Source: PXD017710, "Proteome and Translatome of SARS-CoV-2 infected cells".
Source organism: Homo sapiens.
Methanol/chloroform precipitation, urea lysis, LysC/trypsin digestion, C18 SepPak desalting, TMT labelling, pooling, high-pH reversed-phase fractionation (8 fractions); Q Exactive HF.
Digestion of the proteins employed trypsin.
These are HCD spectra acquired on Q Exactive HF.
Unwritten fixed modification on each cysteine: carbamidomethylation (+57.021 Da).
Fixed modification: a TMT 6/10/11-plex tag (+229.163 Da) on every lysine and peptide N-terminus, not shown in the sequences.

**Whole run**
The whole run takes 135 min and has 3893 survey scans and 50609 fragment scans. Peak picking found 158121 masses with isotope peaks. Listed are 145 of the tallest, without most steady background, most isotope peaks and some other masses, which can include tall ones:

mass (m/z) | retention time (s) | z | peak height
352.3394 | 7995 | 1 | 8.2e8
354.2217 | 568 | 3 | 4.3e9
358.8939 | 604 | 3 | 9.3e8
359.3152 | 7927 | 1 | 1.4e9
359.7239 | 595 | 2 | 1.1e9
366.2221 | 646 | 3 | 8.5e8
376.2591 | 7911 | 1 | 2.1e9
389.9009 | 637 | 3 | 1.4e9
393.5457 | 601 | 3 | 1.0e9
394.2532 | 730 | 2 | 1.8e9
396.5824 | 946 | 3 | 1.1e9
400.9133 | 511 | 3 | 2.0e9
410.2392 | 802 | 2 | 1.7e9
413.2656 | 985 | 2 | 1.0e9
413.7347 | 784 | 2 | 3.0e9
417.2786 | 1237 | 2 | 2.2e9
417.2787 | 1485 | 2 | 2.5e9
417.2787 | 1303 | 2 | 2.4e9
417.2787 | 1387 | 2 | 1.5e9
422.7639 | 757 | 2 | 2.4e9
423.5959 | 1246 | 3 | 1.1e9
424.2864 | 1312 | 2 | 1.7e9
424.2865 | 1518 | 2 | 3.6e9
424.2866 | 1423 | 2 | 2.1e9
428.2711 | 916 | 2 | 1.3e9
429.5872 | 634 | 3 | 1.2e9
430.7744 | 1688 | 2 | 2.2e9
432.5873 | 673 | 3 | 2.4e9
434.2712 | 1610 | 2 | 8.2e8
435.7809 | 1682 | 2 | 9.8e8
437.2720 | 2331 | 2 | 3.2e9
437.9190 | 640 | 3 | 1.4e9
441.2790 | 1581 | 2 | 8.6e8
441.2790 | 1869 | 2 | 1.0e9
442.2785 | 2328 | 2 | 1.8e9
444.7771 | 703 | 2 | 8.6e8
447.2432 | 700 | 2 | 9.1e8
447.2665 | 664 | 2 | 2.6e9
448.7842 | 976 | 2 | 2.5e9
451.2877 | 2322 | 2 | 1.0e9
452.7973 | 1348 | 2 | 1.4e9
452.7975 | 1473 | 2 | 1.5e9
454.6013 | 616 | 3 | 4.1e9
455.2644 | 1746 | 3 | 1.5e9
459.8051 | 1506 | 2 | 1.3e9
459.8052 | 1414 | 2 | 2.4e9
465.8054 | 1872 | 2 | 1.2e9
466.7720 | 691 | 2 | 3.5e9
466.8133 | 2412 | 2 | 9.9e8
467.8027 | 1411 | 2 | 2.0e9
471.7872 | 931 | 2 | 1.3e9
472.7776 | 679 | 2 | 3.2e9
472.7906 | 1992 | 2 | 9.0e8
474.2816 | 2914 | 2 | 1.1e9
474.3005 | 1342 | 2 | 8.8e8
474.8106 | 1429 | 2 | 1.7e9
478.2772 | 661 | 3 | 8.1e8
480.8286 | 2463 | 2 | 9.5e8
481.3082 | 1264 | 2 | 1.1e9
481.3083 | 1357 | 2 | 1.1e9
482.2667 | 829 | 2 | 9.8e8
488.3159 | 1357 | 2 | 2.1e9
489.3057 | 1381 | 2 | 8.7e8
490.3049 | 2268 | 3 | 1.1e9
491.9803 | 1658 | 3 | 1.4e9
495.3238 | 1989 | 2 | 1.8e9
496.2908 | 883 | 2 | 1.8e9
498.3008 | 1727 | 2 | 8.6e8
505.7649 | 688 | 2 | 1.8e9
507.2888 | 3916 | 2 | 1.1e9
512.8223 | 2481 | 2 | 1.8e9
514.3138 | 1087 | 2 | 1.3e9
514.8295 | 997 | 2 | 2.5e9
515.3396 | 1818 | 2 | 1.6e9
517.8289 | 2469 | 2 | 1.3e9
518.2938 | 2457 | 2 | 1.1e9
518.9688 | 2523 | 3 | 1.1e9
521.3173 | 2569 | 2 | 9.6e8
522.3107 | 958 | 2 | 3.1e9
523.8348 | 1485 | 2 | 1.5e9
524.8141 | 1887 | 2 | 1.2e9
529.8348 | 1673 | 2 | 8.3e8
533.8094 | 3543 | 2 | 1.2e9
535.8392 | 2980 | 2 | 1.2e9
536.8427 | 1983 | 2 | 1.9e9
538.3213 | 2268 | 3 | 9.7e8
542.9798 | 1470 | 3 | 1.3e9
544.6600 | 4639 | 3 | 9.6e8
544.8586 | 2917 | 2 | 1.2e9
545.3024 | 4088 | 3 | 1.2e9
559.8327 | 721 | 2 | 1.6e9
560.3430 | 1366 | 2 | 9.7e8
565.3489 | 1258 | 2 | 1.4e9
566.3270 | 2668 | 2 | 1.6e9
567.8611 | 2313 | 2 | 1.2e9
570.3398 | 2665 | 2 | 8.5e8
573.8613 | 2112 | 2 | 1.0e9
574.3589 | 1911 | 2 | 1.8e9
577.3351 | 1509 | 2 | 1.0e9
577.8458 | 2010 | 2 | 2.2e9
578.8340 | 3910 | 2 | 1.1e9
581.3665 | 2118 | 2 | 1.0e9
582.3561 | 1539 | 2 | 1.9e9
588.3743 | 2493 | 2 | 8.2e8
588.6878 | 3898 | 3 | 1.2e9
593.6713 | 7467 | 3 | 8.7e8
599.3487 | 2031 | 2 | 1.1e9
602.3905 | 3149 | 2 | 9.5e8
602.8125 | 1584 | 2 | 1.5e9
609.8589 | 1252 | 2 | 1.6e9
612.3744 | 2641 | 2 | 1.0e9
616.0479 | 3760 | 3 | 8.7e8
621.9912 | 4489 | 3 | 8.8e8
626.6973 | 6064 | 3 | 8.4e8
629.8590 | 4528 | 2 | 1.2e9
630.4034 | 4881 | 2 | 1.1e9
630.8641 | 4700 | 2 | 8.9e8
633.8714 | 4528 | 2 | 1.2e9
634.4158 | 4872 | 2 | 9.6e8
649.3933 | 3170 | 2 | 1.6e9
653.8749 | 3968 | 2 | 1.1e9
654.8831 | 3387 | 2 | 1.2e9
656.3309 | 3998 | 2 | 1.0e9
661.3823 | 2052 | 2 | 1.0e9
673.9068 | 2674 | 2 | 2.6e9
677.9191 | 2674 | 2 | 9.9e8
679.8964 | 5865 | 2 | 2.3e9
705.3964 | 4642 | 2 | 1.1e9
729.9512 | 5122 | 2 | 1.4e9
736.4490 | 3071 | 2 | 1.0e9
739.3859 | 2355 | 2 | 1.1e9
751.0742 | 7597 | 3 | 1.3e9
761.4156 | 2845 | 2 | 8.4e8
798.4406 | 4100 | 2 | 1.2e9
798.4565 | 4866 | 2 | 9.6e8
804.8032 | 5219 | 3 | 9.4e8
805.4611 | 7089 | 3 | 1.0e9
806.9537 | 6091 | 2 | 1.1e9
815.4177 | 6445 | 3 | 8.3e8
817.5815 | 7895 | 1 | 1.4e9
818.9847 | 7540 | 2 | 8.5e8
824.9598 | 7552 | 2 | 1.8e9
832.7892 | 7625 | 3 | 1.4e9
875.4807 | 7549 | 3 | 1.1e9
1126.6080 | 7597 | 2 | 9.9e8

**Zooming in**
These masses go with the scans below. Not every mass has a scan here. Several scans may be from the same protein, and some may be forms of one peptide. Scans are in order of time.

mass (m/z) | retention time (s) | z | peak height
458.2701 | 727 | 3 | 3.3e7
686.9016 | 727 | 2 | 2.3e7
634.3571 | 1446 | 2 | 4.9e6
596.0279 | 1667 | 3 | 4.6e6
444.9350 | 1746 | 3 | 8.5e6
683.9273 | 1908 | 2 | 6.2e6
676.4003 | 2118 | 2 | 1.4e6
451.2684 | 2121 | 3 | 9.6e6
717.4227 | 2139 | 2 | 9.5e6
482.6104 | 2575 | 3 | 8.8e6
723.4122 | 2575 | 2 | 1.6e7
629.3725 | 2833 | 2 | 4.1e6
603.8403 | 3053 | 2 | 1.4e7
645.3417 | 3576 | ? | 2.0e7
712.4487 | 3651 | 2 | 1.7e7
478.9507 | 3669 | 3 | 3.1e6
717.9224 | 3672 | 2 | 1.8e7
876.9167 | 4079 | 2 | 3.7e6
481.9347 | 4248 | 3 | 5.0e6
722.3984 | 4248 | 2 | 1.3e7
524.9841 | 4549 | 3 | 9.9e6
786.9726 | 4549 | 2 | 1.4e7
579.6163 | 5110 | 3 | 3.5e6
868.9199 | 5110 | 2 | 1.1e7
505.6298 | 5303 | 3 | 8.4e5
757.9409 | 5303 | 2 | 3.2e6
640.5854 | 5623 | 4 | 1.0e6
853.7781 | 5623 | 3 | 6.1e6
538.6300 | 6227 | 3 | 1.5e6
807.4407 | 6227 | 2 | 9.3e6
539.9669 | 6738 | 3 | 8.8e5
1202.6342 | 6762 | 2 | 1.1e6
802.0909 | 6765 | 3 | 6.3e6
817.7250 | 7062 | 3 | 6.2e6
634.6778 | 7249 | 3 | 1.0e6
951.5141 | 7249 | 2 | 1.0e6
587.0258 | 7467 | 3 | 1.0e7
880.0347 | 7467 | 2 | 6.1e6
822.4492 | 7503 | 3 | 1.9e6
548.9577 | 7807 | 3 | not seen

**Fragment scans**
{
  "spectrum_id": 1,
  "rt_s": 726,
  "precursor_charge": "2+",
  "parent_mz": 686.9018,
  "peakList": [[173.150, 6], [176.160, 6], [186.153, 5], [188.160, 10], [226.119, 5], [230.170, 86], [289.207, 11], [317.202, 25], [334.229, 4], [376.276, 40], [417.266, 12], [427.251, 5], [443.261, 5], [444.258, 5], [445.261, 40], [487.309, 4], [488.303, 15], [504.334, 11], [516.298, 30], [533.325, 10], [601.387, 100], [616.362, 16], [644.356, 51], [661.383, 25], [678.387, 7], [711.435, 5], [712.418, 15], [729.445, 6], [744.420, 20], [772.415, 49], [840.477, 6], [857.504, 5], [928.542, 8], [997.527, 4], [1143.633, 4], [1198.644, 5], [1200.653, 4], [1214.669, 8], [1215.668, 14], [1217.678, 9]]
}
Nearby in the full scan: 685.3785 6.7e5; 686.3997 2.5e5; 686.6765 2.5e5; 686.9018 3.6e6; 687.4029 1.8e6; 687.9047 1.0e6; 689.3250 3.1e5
Proposed peptide: SQAQQPQK
Confidence in the match: near certain
From: Protein LSM12 (LSM12, Q3MHD2)
Ions assigned:
376.28 → y1
504.33 → y2
601.39 → y3
729.45 → y4
857.50 → y5
928.54 → y6
317.20 → b1
445.26 → b2
516.30 → b3
644.36 → b4
772.42 → b5
997.53 → b7
487.31 → y2-NH3
711.44 → y4-H2O
712.42 → y4-NH3
840.48 → y5-NH3
427.25 → b2-H2O
289.21 → a1
417.27 → a2
488.30 → a3
616.36 → a4
744.42 → a5
678.39 → precursor-NH3++
226.12 → int(QP)
230.17 → intact tag

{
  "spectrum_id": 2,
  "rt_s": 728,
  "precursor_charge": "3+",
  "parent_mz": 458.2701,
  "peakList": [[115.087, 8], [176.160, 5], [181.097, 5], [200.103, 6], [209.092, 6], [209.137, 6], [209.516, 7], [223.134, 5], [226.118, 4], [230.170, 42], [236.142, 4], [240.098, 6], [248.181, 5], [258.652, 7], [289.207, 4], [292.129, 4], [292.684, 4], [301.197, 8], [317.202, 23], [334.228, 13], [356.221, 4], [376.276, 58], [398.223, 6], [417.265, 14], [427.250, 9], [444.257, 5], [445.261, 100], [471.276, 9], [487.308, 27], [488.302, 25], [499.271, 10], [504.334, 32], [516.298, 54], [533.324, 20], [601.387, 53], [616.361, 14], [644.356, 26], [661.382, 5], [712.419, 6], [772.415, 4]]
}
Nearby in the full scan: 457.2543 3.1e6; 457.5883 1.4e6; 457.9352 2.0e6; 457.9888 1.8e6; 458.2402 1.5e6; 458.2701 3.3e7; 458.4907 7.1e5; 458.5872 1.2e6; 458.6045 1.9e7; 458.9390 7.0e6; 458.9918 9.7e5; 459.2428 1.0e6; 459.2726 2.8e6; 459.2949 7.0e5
The same neutral mass as scan 1, at another charge and at about the same time. Recurring here: scan 1's b1, b2, b3, b4, b5, y1, y2 and y3.
Proposed peptide: SQAQQPQK
Confidence in the match: near certain
From: Protein LSM12 (LSM12, Q3MHD2)
Ions assigned:
376.28 → y1
504.33 → y2
601.39 → y3
301.20 → y3++
317.20 → b1
445.26 → b2
516.30 → b3
644.36 → b4
772.42 → b5
487.31 → y2-NH3
292.68 → y3-NH3++
712.42 → y4-NH3
427.25 → b2-H2O
499.27 → b3-NH3
289.21 → a1
417.27 → a2
488.30 → a3
616.36 → a4
200.10 → int(QA)
226.12 → int(QP)
230.17 → intact tag

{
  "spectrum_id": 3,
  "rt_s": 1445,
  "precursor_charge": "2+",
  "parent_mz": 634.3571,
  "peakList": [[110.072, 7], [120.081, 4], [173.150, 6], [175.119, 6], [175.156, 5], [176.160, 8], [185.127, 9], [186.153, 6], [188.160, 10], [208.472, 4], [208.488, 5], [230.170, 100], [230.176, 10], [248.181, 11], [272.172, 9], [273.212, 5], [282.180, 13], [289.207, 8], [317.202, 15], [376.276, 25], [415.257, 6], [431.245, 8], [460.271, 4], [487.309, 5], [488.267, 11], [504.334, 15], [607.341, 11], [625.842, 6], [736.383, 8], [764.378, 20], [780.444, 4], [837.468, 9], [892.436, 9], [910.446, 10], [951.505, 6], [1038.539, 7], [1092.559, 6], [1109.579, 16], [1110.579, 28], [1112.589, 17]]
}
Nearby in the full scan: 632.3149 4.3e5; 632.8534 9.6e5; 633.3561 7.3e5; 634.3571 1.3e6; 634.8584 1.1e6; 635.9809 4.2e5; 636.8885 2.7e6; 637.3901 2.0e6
Proposed peptide: SNGFEQK
Confidence in the match: near certain
From: BUD13 homolog (BUD13, Q9BRD0)
Ions assigned:
376.28 → y1
504.33 → y2
780.44 → y4
837.47 → y5
951.51 → y6
317.20 → b1
431.25 → b2
488.27 → b3
764.38 → b5
892.44 → b6
487.31 → y2-NH3
289.21 → a1
460.27 → a3
736.38 → a5
625.84 → precursor-NH3++
120.08 → imm F
230.17 → intact tag

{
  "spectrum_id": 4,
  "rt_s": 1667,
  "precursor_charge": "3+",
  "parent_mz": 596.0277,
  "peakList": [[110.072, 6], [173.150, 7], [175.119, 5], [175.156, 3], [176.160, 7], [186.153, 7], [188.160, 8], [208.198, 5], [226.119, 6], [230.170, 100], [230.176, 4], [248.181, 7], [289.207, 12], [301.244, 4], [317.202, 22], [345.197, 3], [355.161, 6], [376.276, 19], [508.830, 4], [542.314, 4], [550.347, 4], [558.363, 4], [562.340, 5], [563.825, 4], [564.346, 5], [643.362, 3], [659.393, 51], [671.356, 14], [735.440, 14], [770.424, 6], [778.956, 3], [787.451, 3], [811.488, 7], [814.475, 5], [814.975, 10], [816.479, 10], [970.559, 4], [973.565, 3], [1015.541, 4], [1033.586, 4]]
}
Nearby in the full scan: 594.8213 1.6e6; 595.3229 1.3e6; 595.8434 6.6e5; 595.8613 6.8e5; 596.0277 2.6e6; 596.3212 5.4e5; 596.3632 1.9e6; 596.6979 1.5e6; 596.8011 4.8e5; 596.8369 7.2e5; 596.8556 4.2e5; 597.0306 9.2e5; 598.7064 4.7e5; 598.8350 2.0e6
Proposed peptide: SPQEVKPGEK
Confidence in the match: near certain
From: Disintegrin and metalloproteinase domain-containing protein 17 (ADAM17, P78536)
Ions assigned:
376.28 → y1
562.34 → y3
659.39 → y4
508.83 → y5++
558.36 → y6++
735.44 → y9++
317.20 → b1
542.31 → b3
671.36 → b4
770.42 → b5
564.35 → b6++
289.21 → a1
643.36 → a4
355.16 → int(PQE)
811.49 → int(PQEVK)
230.17 → intact tag

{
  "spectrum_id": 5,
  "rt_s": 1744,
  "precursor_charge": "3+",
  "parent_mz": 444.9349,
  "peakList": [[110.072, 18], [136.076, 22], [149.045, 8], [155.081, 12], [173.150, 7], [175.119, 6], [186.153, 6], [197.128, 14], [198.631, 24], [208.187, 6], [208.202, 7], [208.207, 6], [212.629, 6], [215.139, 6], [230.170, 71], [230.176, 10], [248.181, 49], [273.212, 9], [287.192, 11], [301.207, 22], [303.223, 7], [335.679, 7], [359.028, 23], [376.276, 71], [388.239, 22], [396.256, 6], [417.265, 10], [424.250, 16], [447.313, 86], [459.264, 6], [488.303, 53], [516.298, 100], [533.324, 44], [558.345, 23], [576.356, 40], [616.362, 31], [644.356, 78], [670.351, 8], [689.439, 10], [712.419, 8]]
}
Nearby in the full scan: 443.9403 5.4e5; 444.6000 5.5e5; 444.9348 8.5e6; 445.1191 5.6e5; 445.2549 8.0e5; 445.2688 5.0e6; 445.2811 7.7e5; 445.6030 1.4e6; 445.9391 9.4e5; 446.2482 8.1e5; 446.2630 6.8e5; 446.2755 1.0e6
Proposed peptide: ASGAQLEAK
Confidence in the match: near certain
From: Voltage-gated monoatomic cation channel TMEM109 (TMEM109, Q9BVC6)
Ions assigned:
376.28 → y1
447.31 → y2
576.36 → y3
689.44 → y4
301.21 → b1
388.24 → b2
516.30 → b4
644.36 → b5
558.35 → y3-H2O
273.21 → a1
417.27 → a3
488.30 → a4
616.36 → a5
230.17 → intact tag

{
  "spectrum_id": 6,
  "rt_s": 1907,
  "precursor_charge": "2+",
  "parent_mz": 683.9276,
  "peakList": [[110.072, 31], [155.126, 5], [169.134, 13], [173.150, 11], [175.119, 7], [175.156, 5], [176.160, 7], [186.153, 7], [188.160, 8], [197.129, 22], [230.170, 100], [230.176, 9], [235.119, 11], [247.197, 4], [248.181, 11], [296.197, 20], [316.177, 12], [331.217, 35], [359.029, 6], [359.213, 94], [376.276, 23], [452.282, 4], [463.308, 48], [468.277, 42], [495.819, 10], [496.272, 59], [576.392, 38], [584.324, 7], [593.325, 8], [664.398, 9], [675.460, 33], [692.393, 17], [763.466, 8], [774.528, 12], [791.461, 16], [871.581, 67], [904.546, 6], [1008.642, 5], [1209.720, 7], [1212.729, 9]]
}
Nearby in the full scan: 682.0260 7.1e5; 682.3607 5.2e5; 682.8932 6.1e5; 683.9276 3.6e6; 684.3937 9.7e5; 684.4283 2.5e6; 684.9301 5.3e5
Proposed peptide: EHPVVISK
Confidence in the match: near certain
From: Multifunctional protein CAD (CAD, P27708)
Ions assigned:
376.28 → y1
463.31 → y2
576.39 → y3
675.46 → y4
774.53 → y5
871.58 → y6
1008.64 → y7
359.21 → b1
496.27 → b2
593.33 → b3
692.39 → b4
791.46 → b5
904.55 → b6
495.82 → y7-H2O++
331.22 → a1
468.28 → a2
664.40 → a4
763.47 → a5
169.13 → int(PV-CO)
197.13 → int(PV)
235.12 → int(HP)
296.20 → int(PVV)
110.07 → imm H
230.17 → intact tag

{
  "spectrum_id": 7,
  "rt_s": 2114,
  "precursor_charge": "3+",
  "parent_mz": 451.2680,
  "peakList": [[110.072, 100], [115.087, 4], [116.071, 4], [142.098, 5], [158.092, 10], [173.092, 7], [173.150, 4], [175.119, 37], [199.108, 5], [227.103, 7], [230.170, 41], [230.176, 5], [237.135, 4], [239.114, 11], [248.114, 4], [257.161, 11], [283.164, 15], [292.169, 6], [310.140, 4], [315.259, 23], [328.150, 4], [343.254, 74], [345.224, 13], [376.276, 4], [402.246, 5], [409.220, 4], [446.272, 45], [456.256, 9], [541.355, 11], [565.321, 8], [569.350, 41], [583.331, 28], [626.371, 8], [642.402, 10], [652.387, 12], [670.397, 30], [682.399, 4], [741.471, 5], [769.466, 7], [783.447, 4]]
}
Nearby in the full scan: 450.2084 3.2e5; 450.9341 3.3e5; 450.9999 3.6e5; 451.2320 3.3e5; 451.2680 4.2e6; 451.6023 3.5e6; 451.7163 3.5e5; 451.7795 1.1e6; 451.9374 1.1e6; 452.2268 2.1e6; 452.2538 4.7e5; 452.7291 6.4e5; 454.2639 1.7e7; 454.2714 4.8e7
Proposed peptide: LPETVHTAVR
Confidence in the match: near certain
From: Transportin-3 (TNPO3, Q9Y5L0)
Ions assigned:
175.12 → y1
345.22 → y3
446.27 → y4
583.33 → y5
292.17 → y5++
682.40 → y6
783.45 → y7
343.25 → b1
569.35 → b3
670.40 → b4
769.47 → b5
158.09 → y1-NH3
257.16 → y2-NH3
565.32 → y5-H2O
283.16 → y5-H2O++
652.39 → b4-H2O
315.26 → a1
541.36 → a3
642.40 → a4
741.47 → a5
173.09 → int(TA)
199.11 → int(PE-CO)
227.10 → int(PE)
237.14 → int(VH)
239.11 → int(HT)
310.14 → int(PET-H2O)
328.15 → int(PET)
409.22 → int(VHTA)
110.07 → imm H
230.17 → intact tag

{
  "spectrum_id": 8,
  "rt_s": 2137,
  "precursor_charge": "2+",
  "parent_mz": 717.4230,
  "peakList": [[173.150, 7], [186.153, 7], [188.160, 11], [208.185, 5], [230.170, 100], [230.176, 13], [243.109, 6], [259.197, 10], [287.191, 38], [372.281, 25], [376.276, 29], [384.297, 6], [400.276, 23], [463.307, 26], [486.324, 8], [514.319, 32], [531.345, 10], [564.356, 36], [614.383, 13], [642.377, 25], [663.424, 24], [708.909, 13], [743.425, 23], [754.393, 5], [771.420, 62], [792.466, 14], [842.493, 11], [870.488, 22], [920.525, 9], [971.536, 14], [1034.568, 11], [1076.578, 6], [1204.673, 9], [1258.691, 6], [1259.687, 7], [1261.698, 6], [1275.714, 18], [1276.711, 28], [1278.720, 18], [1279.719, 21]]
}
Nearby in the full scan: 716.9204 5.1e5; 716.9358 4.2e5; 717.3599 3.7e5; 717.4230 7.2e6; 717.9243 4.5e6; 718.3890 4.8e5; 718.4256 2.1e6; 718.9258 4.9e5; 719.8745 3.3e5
Proposed peptide: GLNQEVTSK
Confidence in the match: near certain
From: Coiled-coil domain-containing protein 32 (CCDC32, Q9BV29)
Ions assigned:
376.28 → y1
463.31 → y2
564.36 → y3
663.42 → y4
792.47 → y5
920.53 → y6
1034.57 → y7
287.19 → b1
400.28 → b2
514.32 → b3
642.38 → b4
771.42 → b5
870.49 → b6
971.54 → b7
754.39 → b5-NH3
259.20 → a1
372.28 → a2
486.32 → a3
614.38 → a4
743.43 → a5
842.49 → a6
708.91 → precursor-NH3++
243.11 → int(NQ)
230.17 → intact tag

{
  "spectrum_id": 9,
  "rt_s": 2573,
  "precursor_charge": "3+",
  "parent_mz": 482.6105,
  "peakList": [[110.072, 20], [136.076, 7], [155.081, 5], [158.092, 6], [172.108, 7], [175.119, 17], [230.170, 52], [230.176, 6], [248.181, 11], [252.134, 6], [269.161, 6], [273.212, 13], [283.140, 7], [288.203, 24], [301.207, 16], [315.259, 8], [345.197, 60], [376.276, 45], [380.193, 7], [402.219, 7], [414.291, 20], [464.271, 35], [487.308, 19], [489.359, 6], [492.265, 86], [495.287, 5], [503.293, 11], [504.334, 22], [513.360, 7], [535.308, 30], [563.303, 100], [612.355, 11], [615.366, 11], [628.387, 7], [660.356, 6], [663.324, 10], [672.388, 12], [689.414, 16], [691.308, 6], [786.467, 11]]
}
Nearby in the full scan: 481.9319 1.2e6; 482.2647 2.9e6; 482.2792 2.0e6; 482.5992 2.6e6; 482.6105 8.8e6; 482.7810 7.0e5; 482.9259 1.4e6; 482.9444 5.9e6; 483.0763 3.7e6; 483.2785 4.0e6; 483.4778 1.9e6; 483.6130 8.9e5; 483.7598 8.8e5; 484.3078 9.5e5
Proposed peptide: DFAPPGQQK
Confidence in the match: near certain
From: Voltage-gated monoatomic cation channel TMEM109 (TMEM109, Q9BVC6)
Ions assigned:
376.28 → y1
504.33 → y2
689.41 → y4
786.47 → y5
345.20 → b1
492.27 → b2
563.30 → b3
660.36 → b4
487.31 → y2-NH3
615.37 → y3-NH3
672.39 → y4-NH3
464.27 → a2
535.31 → a3
155.08 → int(PG)
252.13 → int(PPG)
283.14 → int(PGQ)
380.19 → int(PPGQ)
230.17 → intact tag
Apparently also in the isolation window: ALVDGPCTQVR [z=3] - y1 175.12, b2 414.29, y4 503.29, b3 513.36, b4 628.39, y5 663.32

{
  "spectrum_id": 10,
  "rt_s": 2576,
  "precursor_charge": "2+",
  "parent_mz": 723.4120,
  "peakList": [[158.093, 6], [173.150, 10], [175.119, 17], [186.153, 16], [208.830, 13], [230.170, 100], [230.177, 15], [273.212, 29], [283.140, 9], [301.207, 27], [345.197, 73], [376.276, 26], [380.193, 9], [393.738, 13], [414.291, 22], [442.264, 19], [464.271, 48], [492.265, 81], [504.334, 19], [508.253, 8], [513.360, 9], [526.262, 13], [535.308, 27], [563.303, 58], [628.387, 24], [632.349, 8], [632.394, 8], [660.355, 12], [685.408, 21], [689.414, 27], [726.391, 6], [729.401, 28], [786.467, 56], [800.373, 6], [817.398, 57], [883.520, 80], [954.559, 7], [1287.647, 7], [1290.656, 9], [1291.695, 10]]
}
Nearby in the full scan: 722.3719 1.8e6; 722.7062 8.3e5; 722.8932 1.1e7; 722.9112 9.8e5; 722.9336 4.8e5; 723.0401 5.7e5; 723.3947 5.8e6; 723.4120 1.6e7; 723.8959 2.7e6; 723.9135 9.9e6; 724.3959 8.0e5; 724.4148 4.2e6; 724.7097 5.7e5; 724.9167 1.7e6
The same neutral mass as scan 9, in a different charge state and at about the same time. Recurring here: that scan's b1, b2, b3, b4, y1, y2, y4 and y5.
Proposed peptide: DFAPPGQQK
Confidence in the match: near certain
From: Voltage-gated monoatomic cation channel TMEM109 (TMEM109, Q9BVC6)
Ions assigned:
376.28 → y1
504.33 → y2
632.39 → y3
689.41 → y4
786.47 → y5
393.74 → y5++
883.52 → y6
442.26 → y6++
954.56 → y7
345.20 → b1
492.27 → b2
563.30 → b3
660.36 → b4
464.27 → a2
535.31 → a3
283.14 → int(PGQ)
380.19 → int(PPGQ)
508.25 → int(PPGQQ)
230.17 → intact tag
Apparently also in the isolation window: ALVDGPCTQVR [z=2] - y1 175.12, b2 414.29, b3 513.36, b4 628.39, b5 685.41, y7 817.40

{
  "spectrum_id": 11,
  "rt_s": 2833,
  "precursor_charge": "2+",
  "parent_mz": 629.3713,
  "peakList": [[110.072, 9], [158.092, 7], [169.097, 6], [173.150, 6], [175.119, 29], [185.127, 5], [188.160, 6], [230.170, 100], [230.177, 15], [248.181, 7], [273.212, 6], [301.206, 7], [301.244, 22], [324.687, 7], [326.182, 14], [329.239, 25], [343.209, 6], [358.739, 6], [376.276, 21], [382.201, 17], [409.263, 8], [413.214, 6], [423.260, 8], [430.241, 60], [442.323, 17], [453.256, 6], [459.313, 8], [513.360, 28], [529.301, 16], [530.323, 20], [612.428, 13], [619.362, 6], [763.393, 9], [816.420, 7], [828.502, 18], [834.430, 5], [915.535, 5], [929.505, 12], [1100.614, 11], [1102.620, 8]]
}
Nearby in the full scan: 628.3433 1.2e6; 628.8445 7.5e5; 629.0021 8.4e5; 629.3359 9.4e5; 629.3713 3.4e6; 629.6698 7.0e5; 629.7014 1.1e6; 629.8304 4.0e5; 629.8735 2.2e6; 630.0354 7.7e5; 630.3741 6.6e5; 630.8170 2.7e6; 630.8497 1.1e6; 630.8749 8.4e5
Proposed peptide: VLAVTDSPAR
Confidence in the match: near certain
From: Solute carrier organic anion transporter family member 2B1 (SLCO2B1, O94956)
Ions assigned:
175.12 → y1
343.21 → y3
430.24 → y4
816.42 → y8
929.51 → y9
329.24 → b1
442.32 → b2
513.36 → b3
612.43 → b4
828.50 → b6
915.54 → b7
158.09 → y1-NH3
326.18 → y3-NH3
413.21 → y4-NH3
301.24 → a1
169.10 → int(PA)
185.13 → int(LA)
230.17 → intact tag

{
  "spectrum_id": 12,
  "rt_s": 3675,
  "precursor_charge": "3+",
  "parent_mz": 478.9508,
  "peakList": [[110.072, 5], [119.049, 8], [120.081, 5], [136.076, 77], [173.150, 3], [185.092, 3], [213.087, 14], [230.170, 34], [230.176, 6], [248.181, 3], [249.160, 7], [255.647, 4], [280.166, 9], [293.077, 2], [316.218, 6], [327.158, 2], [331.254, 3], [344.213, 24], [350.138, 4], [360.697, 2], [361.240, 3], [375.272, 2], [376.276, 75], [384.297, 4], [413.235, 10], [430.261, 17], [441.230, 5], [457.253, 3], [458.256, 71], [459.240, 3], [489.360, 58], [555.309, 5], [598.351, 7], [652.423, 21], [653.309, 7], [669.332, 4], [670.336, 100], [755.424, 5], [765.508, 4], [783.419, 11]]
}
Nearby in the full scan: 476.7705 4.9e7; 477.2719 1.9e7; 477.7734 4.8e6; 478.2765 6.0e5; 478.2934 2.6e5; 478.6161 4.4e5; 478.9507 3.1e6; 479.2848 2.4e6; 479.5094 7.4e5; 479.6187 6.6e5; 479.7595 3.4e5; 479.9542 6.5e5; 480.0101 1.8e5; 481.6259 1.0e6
Proposed peptide: NNPDLYLK
Confidence in the match: near certain
From: Deoxyribonuclease TATDN1 (TATDN1, Q6P1N9)
Ions assigned:
376.28 → y1
489.36 → y2
652.42 → y3
765.51 → y4
344.21 → b1
458.26 → b2
555.31 → b3
670.34 → b4
783.42 → b5
441.23 → b2-NH3
653.31 → b4-NH3
316.22 → a1
430.26 → a2
755.42 → a5
185.09 → int(PD-CO)
213.09 → int(PD)
136.08 → imm Y
230.17 → intact tag

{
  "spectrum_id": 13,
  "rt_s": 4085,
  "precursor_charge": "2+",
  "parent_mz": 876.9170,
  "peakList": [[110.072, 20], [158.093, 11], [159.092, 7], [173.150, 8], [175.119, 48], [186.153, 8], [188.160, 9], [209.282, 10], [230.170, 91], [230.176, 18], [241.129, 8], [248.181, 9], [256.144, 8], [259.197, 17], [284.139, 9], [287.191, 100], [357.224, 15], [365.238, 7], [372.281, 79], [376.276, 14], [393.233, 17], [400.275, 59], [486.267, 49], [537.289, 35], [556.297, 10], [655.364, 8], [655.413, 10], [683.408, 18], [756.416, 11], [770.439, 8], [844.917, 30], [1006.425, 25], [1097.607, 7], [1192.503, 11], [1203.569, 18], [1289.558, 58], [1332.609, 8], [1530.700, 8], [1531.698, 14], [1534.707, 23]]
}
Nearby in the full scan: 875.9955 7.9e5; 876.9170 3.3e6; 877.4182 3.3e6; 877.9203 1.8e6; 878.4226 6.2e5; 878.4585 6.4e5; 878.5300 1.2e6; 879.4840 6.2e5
Proposed peptide: GLPWSCSADEVM[+15.9949]R
Confidence in the match: near certain
From: Heterogeneous nuclear ribonucleoprotein H2 (HNRNPH2, P55795)
Ions assigned:
175.12 → y1
287.19 → b1
400.28 → b2
683.41 → b4
770.44 → b5
1203.57 → b9
1332.61 → b10
158.09 → y1-NH3
357.22 → y3-CH4SO
486.27 → y4-CH4SO
1006.43 → y9-CH4SO
1192.50 → y10-CH4SO
1289.56 → y11-CH4SO
259.20 → a1
372.28 → a2
655.41 → a4
844.92 → precursor-CH4SO++
256.14 → int(PW-CO)
284.14 → int(PW)
159.09 → imm W
230.17 → intact tag

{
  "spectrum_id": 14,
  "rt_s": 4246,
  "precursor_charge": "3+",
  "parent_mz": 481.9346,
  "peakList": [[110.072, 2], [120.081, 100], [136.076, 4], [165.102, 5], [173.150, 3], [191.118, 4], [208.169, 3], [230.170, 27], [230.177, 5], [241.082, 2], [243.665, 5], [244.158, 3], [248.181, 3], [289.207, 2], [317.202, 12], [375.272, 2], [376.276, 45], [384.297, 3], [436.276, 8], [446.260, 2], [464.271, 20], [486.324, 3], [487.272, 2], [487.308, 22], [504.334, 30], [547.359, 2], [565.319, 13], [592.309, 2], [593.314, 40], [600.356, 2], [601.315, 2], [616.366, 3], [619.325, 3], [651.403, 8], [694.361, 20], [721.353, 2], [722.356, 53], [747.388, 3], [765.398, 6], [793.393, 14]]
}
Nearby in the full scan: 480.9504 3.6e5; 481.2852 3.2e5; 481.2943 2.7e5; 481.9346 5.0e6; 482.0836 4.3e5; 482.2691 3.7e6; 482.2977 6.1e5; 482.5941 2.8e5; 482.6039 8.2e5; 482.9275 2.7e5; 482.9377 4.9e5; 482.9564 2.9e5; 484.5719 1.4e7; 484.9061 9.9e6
Proposed peptide: SFEEAFQK
Confidence in the match: near certain
From: Multifunctional protein CAD (CAD, P27708)
Ions assigned:
376.28 → y1
504.33 → y2
651.40 → y3
317.20 → b1
464.27 → b2
593.31 → b3
722.36 → b4
793.39 → b5
486.32 → y2-H2O
487.31 → y2-NH3
244.16 → y2-NH3++
446.26 → b2-H2O
289.21 → a1
436.28 → a2
565.32 → a3
694.36 → a4
765.40 → a5
120.08 → imm F
230.17 → intact tag

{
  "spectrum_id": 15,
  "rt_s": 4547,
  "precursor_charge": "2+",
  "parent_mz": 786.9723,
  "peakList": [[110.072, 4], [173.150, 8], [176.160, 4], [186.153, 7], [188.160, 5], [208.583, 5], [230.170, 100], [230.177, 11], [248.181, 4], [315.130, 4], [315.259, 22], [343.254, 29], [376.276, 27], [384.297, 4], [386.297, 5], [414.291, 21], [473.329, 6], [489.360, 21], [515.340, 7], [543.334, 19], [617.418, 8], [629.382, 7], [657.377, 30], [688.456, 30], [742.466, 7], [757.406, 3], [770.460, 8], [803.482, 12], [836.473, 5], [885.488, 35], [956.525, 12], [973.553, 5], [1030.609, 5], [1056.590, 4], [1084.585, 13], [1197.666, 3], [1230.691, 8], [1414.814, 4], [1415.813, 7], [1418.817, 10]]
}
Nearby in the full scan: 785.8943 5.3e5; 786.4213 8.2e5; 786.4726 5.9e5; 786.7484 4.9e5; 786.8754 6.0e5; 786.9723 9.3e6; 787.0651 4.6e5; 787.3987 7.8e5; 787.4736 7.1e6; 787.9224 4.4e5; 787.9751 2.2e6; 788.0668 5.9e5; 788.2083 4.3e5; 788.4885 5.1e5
Proposed peptide: LAENIDAQLK
Confidence in the match: near certain
From: Nuclear pore glycoprotein p62 (NUP62, P37198)
Ions assigned:
376.28 → y1
489.36 → y2
617.42 → y3
688.46 → y4
803.48 → y5
1030.61 → y7
1230.69 → y9
343.25 → b1
414.29 → b2
543.33 → b3
657.38 → b4
770.46 → b5
885.49 → b6
956.53 → b7
1084.59 → b8
1197.67 → b9
315.26 → a1
386.30 → a2
515.34 → a3
629.38 → a4
742.47 → a5
1056.59 → a8
315.13 → int(AEN)
230.17 → intact tag

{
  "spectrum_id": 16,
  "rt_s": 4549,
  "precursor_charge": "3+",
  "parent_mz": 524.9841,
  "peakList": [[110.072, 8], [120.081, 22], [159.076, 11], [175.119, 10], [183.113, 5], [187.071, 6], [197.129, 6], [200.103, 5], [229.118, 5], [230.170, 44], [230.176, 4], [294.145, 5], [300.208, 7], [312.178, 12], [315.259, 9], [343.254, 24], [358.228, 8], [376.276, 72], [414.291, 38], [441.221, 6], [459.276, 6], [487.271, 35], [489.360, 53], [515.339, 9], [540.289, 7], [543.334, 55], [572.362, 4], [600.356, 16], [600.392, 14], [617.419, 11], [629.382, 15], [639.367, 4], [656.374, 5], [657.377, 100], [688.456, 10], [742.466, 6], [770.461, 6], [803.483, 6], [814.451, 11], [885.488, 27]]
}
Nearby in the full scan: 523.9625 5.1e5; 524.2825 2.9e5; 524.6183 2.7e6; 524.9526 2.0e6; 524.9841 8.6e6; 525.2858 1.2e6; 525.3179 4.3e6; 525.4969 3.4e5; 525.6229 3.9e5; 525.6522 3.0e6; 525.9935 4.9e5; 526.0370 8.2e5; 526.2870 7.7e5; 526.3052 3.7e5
Same neutral mass as scan 15, at another charge and at about the same time. The peaks in common include scan 15's b4, b5, b6, y1, y2, y3, y4 and y5.
Proposed peptide: LAENIDAQLK
Confidence in the match: near certain
From: Nuclear pore glycoprotein p62 (NUP62, P37198)
Ions assigned:
376.28 → y1
489.36 → y2
617.42 → y3
688.46 → y4
803.48 → y5
343.25 → b1
414.29 → b2
543.33 → b3
657.38 → b4
770.46 → b5
885.49 → b6
600.39 → y3-NH3
639.37 → b4-H2O
315.26 → a1
515.34 → a3
629.38 → a4
742.47 → a5
159.08 → int(DA-CO)
187.07 → int(DA)
200.10 → int(AQ)
229.12 → int(ID)
230.17 → intact tag

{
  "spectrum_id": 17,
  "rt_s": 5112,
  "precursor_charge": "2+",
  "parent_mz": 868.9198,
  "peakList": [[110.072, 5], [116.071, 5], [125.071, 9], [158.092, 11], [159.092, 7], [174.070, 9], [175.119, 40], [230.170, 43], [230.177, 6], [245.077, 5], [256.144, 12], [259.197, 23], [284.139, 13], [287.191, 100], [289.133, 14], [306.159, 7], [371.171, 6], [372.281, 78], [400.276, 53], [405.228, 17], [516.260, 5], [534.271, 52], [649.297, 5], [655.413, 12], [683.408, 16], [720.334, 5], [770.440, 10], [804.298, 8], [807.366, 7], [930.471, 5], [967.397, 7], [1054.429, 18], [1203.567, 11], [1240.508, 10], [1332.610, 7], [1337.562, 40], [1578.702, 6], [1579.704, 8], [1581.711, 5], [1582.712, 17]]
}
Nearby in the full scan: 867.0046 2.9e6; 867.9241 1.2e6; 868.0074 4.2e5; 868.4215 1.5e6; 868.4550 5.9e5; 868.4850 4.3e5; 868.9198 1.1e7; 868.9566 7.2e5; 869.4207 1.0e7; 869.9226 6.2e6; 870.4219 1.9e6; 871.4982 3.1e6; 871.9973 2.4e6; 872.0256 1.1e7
Compared with scan 13, the neutral mass is about 15.99 Da lighter. Shared peaks include scan 13's b1, b2, b4, b5, b9, b10 and y1.
Proposed peptide: GLPWSCSADEVMR
Confidence in the match: near certain
From: Heterogeneous nuclear ribonucleoprotein H2 (HNRNPH2, P55795)
Ions assigned:
175.12 → y1
306.16 → y2
405.23 → y3
534.27 → y4
649.30 → y5
720.33 → y6
807.37 → y7
967.40 → y8
1054.43 → y9
1240.51 → y10
1337.56 → y11
287.19 → b1
400.28 → b2
683.41 → b4
770.44 → b5
930.47 → b6
1203.57 → b9
1332.61 → b10
158.09 → y1-NH3
289.13 → y2-NH3
516.26 → y4-H2O
259.20 → a1
372.28 → a2
655.41 → a4
245.08 → int(DE)
256.14 → int(PW-CO)
284.14 → int(PW)
371.17 → int(PWS)
159.09 → imm W
230.17 → intact tag

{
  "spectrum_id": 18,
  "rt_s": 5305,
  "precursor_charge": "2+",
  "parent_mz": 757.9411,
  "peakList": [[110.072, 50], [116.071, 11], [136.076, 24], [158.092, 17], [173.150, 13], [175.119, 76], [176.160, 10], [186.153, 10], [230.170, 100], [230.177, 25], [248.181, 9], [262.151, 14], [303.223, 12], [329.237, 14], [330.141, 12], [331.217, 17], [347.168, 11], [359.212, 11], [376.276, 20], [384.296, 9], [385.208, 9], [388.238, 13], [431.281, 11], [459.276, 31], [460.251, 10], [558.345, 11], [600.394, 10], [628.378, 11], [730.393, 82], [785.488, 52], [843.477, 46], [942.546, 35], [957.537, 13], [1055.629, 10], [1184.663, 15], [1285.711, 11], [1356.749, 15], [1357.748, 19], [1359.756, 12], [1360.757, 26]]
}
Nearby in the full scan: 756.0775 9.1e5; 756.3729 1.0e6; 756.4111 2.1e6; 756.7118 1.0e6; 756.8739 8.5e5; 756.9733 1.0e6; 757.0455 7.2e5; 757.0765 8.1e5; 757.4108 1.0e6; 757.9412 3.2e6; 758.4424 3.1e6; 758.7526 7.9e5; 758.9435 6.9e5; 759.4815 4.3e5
Proposed peptide: TGAVGDLVIIGDR
Confidence in the match: near certain
From: Alanine--tRNA ligase, mitochondrial (AARS2, Q5JTZ9)
Ions assigned:
175.12 → y1
347.17 → y3
460.25 → y4
785.49 → y7
957.54 → y9
1184.66 → y12
331.22 → b1
388.24 → b2
459.28 → b3
558.35 → b4
730.39 → b6
843.48 → b7
942.55 → b8
1055.63 → b9
158.09 → y1-NH3
330.14 → y3-NH3
303.22 → a1
431.28 → a3
385.21 → int(VGDL)
230.17 → intact tag

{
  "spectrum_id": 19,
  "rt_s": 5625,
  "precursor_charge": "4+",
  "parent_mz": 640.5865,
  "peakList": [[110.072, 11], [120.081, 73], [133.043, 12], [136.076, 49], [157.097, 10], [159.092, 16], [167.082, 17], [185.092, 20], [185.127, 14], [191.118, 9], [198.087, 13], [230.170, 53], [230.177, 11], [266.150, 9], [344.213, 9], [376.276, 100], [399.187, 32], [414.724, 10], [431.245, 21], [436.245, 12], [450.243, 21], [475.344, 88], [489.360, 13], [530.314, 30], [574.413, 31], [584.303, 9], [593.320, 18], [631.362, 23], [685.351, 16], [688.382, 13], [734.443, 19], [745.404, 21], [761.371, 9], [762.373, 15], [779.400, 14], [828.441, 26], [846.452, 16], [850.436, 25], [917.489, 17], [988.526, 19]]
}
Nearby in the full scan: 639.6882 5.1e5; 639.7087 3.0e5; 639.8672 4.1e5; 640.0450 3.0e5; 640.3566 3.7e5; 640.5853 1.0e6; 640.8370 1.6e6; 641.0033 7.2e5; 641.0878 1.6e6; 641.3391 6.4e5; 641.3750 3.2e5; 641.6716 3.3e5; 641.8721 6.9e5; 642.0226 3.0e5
Proposed peptide: NSVTGGTAAFEPSVDYCVVK
Confidence in the match: near certain
From: Multifunctional protein CAD (CAD, P27708)
Ions assigned:
376.28 → y1
475.34 → y2
574.41 → y3
734.44 → y4
344.21 → b1
431.25 → b2
530.31 → b3
631.36 → b4
688.38 → b5
745.40 → b6
846.45 → b7
917.49 → b8
988.53 → b9
828.44 → b7-H2O
157.10 → int(PS-CO)
167.08 → int(PS-H2O)
185.09 → int(PS)
399.19 → int(PSVD)
120.08 → imm F
133.04 → imm C(cam)
136.08 → imm Y
230.17 → intact tag

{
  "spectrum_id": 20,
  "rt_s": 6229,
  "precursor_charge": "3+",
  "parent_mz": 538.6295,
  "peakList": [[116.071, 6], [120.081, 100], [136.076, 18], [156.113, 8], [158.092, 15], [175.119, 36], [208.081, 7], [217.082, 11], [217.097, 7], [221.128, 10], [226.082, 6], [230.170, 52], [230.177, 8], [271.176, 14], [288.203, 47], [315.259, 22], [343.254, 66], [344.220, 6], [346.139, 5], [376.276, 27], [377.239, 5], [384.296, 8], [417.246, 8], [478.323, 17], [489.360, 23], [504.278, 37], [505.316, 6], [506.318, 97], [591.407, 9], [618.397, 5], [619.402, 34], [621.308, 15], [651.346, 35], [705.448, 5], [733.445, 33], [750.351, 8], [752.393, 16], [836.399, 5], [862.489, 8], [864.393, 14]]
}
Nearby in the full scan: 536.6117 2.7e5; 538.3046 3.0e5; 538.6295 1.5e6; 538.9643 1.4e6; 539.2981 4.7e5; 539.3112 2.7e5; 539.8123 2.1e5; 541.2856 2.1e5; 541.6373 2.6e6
Proposed peptide: LYLNETFSELR
Confidence in the match: near certain
From: Multifunctional protein CAD (CAD, P27708)
Ions assigned:
175.12 → y1
288.20 → y2
417.25 → y3
504.28 → y4
651.35 → y5
752.39 → y6
343.25 → b1
506.32 → b2
619.40 → b3
733.45 → b4
862.49 → b5
158.09 → y1-NH3
271.18 → y2-NH3
315.26 → a1
478.32 → a2
591.41 → a3
705.45 → a4
217.08 → int(SE)
120.08 → imm F
136.08 → imm Y
230.17 → intact tag

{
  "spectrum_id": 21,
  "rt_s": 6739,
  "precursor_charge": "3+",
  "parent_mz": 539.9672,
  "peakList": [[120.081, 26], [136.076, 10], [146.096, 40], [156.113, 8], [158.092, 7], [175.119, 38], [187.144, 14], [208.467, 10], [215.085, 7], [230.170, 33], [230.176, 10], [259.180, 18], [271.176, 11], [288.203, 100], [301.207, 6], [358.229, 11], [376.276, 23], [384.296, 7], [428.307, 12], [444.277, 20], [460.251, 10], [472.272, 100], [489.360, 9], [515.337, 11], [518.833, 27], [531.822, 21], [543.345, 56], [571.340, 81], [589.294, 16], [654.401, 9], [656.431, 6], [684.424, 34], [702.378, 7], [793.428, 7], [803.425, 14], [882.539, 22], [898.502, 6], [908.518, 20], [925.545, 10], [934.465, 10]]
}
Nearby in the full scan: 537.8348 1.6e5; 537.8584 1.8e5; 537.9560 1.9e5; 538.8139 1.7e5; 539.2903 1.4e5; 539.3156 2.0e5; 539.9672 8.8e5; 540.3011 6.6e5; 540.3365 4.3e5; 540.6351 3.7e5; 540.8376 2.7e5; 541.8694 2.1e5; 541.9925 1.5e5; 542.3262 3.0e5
Proposed peptide: AGNVLMTLEGDIR
Confidence in the match: near certain
From: Serine/threonine-protein kinase 10 (STK10, O94804)
Ions assigned:
175.12 → y1
288.20 → y2
460.25 → y4
589.29 → y5
702.38 → y6
803.43 → y7
934.47 → y8
301.21 → b1
358.23 → b2
472.27 → b3
571.34 → b4
684.42 → b5
158.09 → y1-NH3
271.18 → y2-NH3
898.50 → b7-H2O
444.28 → a3
543.35 → a4
656.43 → a5
230.17 → intact tag

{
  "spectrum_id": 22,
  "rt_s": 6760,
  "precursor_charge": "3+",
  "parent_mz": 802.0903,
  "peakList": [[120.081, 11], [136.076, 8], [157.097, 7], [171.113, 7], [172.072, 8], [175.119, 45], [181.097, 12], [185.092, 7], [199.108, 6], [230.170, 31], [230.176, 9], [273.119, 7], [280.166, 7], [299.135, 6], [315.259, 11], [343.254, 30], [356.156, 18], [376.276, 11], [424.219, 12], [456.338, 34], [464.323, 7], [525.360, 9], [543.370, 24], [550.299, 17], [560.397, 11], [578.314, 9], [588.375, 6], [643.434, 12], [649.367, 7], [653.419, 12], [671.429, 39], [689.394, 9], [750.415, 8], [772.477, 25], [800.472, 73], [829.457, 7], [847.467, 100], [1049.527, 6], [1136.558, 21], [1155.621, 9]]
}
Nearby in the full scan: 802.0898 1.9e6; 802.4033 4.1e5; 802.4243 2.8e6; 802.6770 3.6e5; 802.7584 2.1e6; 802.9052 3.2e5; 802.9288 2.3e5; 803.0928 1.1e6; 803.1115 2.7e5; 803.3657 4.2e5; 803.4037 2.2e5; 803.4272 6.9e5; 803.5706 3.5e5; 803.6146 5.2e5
Proposed peptide: LLSQEPSNGISSDPTVFLDR
Confidence in the match: near certain
From: Transportin-3 (TNPO3, Q9Y5L0)
Ions assigned:
175.12 → y1
550.30 → y4
649.37 → y5
750.42 → y6
847.47 → y7
1049.53 → y9
1136.56 → y10
343.25 → b1
456.34 → b2
543.37 → b3
671.43 → b4
800.47 → b5
1155.62 → b9
273.12 → y2-NH3
829.46 → y7-H2O
525.36 → b3-H2O
653.42 → b4-H2O
315.26 → a1
643.43 → a4
772.48 → a5
157.10 → int(PS-CO)
171.11 → int(GI)
172.07 → int(NG)
181.10 → int(PT-H2O)
185.09 → int(PS)
199.11 → int(PT)
299.14 → int(PSN)
356.16 → int(PSNG)
120.08 → imm F
230.17 → intact tag

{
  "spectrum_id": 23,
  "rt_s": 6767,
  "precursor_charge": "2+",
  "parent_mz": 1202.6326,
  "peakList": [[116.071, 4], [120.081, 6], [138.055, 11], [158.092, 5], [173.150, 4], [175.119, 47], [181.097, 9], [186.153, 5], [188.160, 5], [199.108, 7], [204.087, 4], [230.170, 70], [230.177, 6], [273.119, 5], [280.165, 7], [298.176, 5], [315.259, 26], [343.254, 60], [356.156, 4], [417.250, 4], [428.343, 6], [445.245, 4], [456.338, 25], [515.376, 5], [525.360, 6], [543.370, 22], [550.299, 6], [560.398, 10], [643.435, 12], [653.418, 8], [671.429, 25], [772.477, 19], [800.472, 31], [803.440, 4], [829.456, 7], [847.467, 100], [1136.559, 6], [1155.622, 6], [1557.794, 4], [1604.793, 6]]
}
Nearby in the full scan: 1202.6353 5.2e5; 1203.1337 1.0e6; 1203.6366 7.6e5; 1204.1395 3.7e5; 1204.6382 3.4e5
Same neutral mass as scan 22, at another charge and at about the same time. Shared peaks include scan 22's b3, b4, b5, b9, y1, y4, y7 and y10.
Proposed peptide: LLSQEPSNGISSDPTVFLDR
Confidence in the match: near certain
From: Transportin-3 (TNPO3, Q9Y5L0)
Ions assigned:
175.12 → y1
550.30 → y4
847.47 → y7
1136.56 → y10
1604.79 → y15
343.25 → b1
456.34 → b2
543.37 → b3
671.43 → b4
800.47 → b5
1155.62 → b9
1557.79 → b13
158.09 → y1-NH3
273.12 → y2-NH3
829.46 → y7-H2O
525.36 → b3-H2O
653.42 → b4-H2O
315.26 → a1
428.34 → a2
515.38 → a3
643.44 → a4
772.48 → a5
181.10 → int(PT-H2O)
199.11 → int(PT)
280.17 → int(PTV-H2O)
298.18 → int(PTV)
356.16 → int(PSNG)
445.25 → int(PTVF)
120.08 → imm F
230.17 → intact tag

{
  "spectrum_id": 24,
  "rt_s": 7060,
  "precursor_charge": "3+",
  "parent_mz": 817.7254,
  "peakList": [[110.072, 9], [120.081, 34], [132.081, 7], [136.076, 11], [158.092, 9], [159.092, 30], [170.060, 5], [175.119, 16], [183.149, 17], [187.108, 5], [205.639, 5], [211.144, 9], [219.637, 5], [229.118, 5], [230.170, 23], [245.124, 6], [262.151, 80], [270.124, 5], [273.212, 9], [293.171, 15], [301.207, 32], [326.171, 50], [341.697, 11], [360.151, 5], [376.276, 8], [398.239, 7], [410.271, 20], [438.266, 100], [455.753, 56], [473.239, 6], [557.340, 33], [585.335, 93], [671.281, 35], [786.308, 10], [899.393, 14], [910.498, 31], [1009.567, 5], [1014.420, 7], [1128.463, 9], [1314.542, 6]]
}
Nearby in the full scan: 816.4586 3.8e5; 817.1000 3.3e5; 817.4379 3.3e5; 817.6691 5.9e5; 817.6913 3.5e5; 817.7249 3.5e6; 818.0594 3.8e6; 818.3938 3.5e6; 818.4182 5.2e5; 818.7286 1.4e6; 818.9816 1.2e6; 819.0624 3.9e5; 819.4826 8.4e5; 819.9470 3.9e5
Proposed peptide: AHFPLDVQWNDLDYMDSR
Confidence in the match: near certain
From: Lysosomal alpha-glucosidase (GAA, P10253)
Ions assigned:
175.12 → y1
262.15 → y2
671.28 → y5
786.31 → y6
899.39 → y7
1014.42 → y8
1128.46 → y9
1314.54 → y10
301.21 → b1
438.27 → b2
219.64 → b2++
585.34 → b3
293.17 → b3++
341.70 → b4++
398.24 → b5++
910.50 → b6
455.75 → b6++
1009.57 → b7
158.09 → y1-NH3
245.12 → y2-NH3
360.15 → y3-NH3
273.21 → a1
410.27 → a2
557.34 → a3
183.15 → int(PL-CO)
211.14 → int(PL)
229.12 → int(LD)
326.17 → int(PLD)
473.24 → int(FPLD)
110.07 → imm H
120.08 → imm F
136.08 → imm Y
159.09 → imm W
230.17 → intact tag

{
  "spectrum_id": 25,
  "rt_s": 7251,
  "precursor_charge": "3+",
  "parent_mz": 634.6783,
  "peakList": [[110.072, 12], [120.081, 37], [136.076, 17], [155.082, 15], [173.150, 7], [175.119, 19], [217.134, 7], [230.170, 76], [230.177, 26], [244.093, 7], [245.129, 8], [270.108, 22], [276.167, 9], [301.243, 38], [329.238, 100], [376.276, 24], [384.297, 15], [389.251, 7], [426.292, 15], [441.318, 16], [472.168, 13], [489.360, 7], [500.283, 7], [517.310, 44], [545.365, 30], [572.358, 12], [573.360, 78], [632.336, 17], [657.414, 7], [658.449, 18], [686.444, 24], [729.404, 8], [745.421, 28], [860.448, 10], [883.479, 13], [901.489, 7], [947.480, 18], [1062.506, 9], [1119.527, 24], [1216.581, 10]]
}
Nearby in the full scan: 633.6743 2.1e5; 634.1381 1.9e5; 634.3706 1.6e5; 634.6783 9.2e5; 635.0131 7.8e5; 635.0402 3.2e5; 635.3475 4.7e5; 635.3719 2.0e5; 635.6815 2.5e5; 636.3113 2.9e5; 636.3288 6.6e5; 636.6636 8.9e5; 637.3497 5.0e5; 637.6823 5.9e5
Proposed peptide: VPFLPGDSDLDQLTR
Confidence in the match: near certain
From: Cyclin-dependent kinase 7 (CDK7, P50613)
Ions assigned:
175.12 → y1
276.17 → y2
389.25 → y3
517.31 → y4
632.34 → y5
745.42 → y6
860.45 → y7
947.48 → y8
1062.51 → y9
1119.53 → y10
1216.58 → y11
329.24 → b1
426.29 → b2
573.36 → b3
686.44 → b4
500.28 → y4-NH3
301.24 → a1
545.37 → a3
658.45 → a4
155.08 → int(PG)
217.13 → int(PF-CO)
244.09 → int(DQ)
245.13 → int(PF)
270.11 → int(PGD)
472.17 → int(PGDSD)
120.08 → imm F
230.17 → intact tag

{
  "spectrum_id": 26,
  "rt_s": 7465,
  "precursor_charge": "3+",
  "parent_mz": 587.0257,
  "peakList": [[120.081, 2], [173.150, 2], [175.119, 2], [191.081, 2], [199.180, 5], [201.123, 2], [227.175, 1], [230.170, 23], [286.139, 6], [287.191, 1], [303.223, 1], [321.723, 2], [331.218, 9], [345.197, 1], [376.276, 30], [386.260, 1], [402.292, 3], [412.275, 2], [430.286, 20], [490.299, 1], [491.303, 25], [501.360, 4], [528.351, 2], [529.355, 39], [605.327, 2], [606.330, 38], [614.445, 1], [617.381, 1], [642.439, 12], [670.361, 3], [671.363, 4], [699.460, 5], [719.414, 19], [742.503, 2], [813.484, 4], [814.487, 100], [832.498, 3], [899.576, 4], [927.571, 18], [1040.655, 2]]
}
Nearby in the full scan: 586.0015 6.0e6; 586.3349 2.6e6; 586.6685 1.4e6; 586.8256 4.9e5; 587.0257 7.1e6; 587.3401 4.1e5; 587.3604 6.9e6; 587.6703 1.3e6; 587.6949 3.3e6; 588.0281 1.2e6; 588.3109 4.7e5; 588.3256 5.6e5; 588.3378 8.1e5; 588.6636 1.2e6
Proposed peptide: TVVLGDLLIDDK
Confidence in the match: near certain
From: 5'(3')-deoxyribonucleotidase, cytosolic type (NT5C, Q8TCD5)
Ions assigned:
376.28 → y1
491.30 → y2
606.33 → y3
719.41 → y4
832.50 → y5
331.22 → b1
430.29 → b2
529.36 → b3
642.44 → b4
699.46 → b5
814.49 → b6
927.57 → b7
1040.66 → b8
412.28 → b2-H2O
303.22 → a1
402.29 → a2
501.36 → a3
614.45 → a4
899.58 → a7
199.18 → int(LL-CO)
227.18 → int(LL)
286.14 → int(LGD)
230.17 → intact tag

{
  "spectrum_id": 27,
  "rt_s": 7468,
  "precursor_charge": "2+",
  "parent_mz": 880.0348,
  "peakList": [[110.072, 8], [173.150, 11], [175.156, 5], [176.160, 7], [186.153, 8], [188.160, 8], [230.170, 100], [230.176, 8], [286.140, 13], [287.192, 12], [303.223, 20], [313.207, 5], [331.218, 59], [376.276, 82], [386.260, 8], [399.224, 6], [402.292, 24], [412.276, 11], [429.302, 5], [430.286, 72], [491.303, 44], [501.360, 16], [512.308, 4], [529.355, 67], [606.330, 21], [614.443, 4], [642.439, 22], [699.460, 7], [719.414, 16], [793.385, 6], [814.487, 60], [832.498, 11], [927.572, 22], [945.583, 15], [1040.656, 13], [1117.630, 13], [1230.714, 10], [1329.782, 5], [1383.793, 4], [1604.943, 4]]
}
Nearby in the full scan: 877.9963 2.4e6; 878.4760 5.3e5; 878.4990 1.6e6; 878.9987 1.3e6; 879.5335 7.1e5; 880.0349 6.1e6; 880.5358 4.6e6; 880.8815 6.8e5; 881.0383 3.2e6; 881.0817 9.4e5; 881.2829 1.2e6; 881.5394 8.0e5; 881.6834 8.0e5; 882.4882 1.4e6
Same neutral mass as scan 26, at another charge and at about the same time. The peaks in common include scan 26's b6, b7, b8, y1, y2, y3, y4 and y5.
Proposed peptide: TVVLGDLLIDDK
Confidence in the match: near certain
From: 5'(3')-deoxyribonucleotidase, cytosolic type (NT5C, Q8TCD5)
Ions assigned:
376.28 → y1
491.30 → y2
606.33 → y3
719.41 → y4
832.50 → y5
945.58 → y6
1117.63 → y8
1230.71 → y9
1329.78 → y10
331.22 → b1
430.29 → b2
529.36 → b3
642.44 → b4
699.46 → b5
814.49 → b6
927.57 → b7
1040.66 → b8
1383.79 → b11
412.28 → b2-H2O
303.22 → a1
402.29 → a2
501.36 → a3
614.44 → a4
286.14 → int(LGD)
399.22 → int(LGDL)
230.17 → intact tag

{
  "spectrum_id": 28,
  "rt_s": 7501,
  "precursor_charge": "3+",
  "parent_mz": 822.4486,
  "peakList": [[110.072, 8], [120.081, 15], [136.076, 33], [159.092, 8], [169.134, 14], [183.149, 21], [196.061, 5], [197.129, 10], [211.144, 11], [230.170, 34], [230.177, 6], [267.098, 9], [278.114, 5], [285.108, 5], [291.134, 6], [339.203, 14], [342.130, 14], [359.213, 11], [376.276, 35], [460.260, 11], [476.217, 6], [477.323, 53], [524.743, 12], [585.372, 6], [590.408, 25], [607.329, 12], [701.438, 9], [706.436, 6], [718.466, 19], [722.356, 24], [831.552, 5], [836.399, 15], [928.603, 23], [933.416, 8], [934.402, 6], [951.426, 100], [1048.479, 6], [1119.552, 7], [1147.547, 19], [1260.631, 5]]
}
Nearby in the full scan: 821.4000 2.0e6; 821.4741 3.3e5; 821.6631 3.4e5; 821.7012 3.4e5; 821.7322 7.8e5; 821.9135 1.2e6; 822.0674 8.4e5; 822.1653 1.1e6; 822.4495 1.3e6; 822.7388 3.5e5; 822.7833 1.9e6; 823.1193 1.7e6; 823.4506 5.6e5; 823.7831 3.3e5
Proposed peptide: ETFDNDPVLYNPLQITK
Confidence in the match: near certain
From: TBC1 domain family member 8B (TBC1D8B, Q0IIM8)
Ions assigned:
376.28 → y1
477.32 → y2
590.41 → y3
718.47 → y4
831.55 → y5
928.60 → y6
359.21 → b1
460.26 → b2
607.33 → b3
722.36 → b4
836.40 → b5
951.43 → b6
1048.48 → b7
1147.55 → b8
1260.63 → b9
701.44 → y4-NH3
933.42 → b6-H2O
934.40 → b6-NH3
1119.55 → a8
169.13 → int(PV-CO)
183.15 → int(PL-CO)
197.13 → int(PV)
211.14 → int(PL)
278.11 → int(YN)
339.20 → int(PLQ)
120.08 → imm F
136.08 → imm Y
230.17 → intact tag

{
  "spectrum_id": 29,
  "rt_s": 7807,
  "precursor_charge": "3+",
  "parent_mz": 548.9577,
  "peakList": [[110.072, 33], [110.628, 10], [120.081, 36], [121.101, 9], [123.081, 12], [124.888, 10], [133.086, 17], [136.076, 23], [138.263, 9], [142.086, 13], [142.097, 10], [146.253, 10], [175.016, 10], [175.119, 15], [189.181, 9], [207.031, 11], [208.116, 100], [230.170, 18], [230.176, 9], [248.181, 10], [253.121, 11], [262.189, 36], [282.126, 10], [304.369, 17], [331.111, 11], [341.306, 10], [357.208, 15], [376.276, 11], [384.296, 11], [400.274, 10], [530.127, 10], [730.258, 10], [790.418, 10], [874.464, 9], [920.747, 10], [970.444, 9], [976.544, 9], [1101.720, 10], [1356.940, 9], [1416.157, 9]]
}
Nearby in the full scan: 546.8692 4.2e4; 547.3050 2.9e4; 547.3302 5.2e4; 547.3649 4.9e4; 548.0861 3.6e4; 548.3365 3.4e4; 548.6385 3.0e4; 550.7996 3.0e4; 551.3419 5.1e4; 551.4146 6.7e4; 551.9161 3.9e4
Proposed peptide: unidentified

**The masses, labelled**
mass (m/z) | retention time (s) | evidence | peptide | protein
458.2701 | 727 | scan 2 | SQAQQPQK | LSM12
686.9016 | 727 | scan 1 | SQAQQPQK | LSM12
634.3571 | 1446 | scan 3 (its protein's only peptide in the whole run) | SNGFEQK | BUD13 (rests on one peptide)
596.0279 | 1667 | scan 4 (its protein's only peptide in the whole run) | SPQEVKPGEK | ADAM17 (rests on one peptide)
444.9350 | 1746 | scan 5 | ASGAQLEAK | TMEM109
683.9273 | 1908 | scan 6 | EHPVVISK | CAD
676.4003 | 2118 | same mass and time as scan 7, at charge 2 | LPETVHTAVR | TNPO3
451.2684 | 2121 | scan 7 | LPETVHTAVR | TNPO3
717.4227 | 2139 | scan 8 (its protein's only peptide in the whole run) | GLNQEVTSK | CCDC32 (rests on one peptide)
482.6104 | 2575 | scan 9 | DFAPPGQQK | TMEM109
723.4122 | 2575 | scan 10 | DFAPPGQQK | TMEM109
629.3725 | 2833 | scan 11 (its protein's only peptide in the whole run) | VLAVTDSPAR | SLCO2B1 (rests on one peptide)
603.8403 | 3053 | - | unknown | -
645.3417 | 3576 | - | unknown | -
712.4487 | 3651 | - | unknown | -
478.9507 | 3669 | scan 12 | NNPDLYLK | TATDN1
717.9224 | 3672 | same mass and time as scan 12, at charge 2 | NNPDLYLK | TATDN1
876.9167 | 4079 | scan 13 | GLPWSCSADEVM[+15.9949]R | HNRNPH2
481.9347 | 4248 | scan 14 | SFEEAFQK | CAD
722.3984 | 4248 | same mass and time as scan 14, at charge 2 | SFEEAFQK | CAD
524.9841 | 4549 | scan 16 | LAENIDAQLK | NUP62
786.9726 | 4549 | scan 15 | LAENIDAQLK | NUP62
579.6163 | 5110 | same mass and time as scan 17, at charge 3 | GLPWSCSADEVMR | HNRNPH2
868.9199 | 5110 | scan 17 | GLPWSCSADEVMR | HNRNPH2
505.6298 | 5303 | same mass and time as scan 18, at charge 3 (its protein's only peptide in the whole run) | TGAVGDLVIIGDR | AARS2 (rests on one peptide)
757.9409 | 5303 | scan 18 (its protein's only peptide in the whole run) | TGAVGDLVIIGDR | AARS2 (rests on one peptide)
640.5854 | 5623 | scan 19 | NSVTGGTAAFEPSVDYCVVK | CAD
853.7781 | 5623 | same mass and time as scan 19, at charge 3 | NSVTGGTAAFEPSVDYCVVK | CAD
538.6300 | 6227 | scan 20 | LYLNETFSELR | CAD
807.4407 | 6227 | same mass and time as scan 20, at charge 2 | LYLNETFSELR | CAD
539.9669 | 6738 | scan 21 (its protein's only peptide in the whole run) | AGNVLMTLEGDIR | STK10 (rests on one peptide)
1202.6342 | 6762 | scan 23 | LLSQEPSNGISSDPTVFLDR | TNPO3
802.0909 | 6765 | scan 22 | LLSQEPSNGISSDPTVFLDR | TNPO3
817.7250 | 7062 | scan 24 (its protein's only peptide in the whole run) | AHFPLDVQWNDLDYMDSR | GAA (rests on one peptide)
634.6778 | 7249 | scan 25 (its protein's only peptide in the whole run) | VPFLPGDSDLDQLTR | CDK7 (rests on one peptide)
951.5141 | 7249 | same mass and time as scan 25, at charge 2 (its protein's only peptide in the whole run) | VPFLPGDSDLDQLTR | CDK7 (rests on one peptide)
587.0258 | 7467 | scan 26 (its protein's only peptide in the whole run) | TVVLGDLLIDDK | NT5C (rests on one peptide)
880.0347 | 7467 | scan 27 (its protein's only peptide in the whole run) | TVVLGDLLIDDK | NT5C (rests on one peptide)
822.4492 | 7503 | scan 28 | ETFDNDPVLYNPLQITK | TBC1D8B
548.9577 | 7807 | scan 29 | unknown | -

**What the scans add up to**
- Scans 5, 9 and 10: 2 peptides of Voltage-gated monoatomic cation channel TMEM109 (TMEM109, Q9BVC6). These scans cover residues 38-46 and 207-215 of its 243 residues.
- Scans 6, 14, 19 and 20: 4 peptides of Multifunctional protein CAD (CAD, P27708). These scans cover residues 720-739, 771-778, 1120-1127 and 1557-1567 of its 2225 residues.
- Scans 7, 22 and 23: 2 peptides of Transportin-3 (TNPO3, Q9Y5L0). These scans cover residues 469-478 and 595-614 of its 923 residues.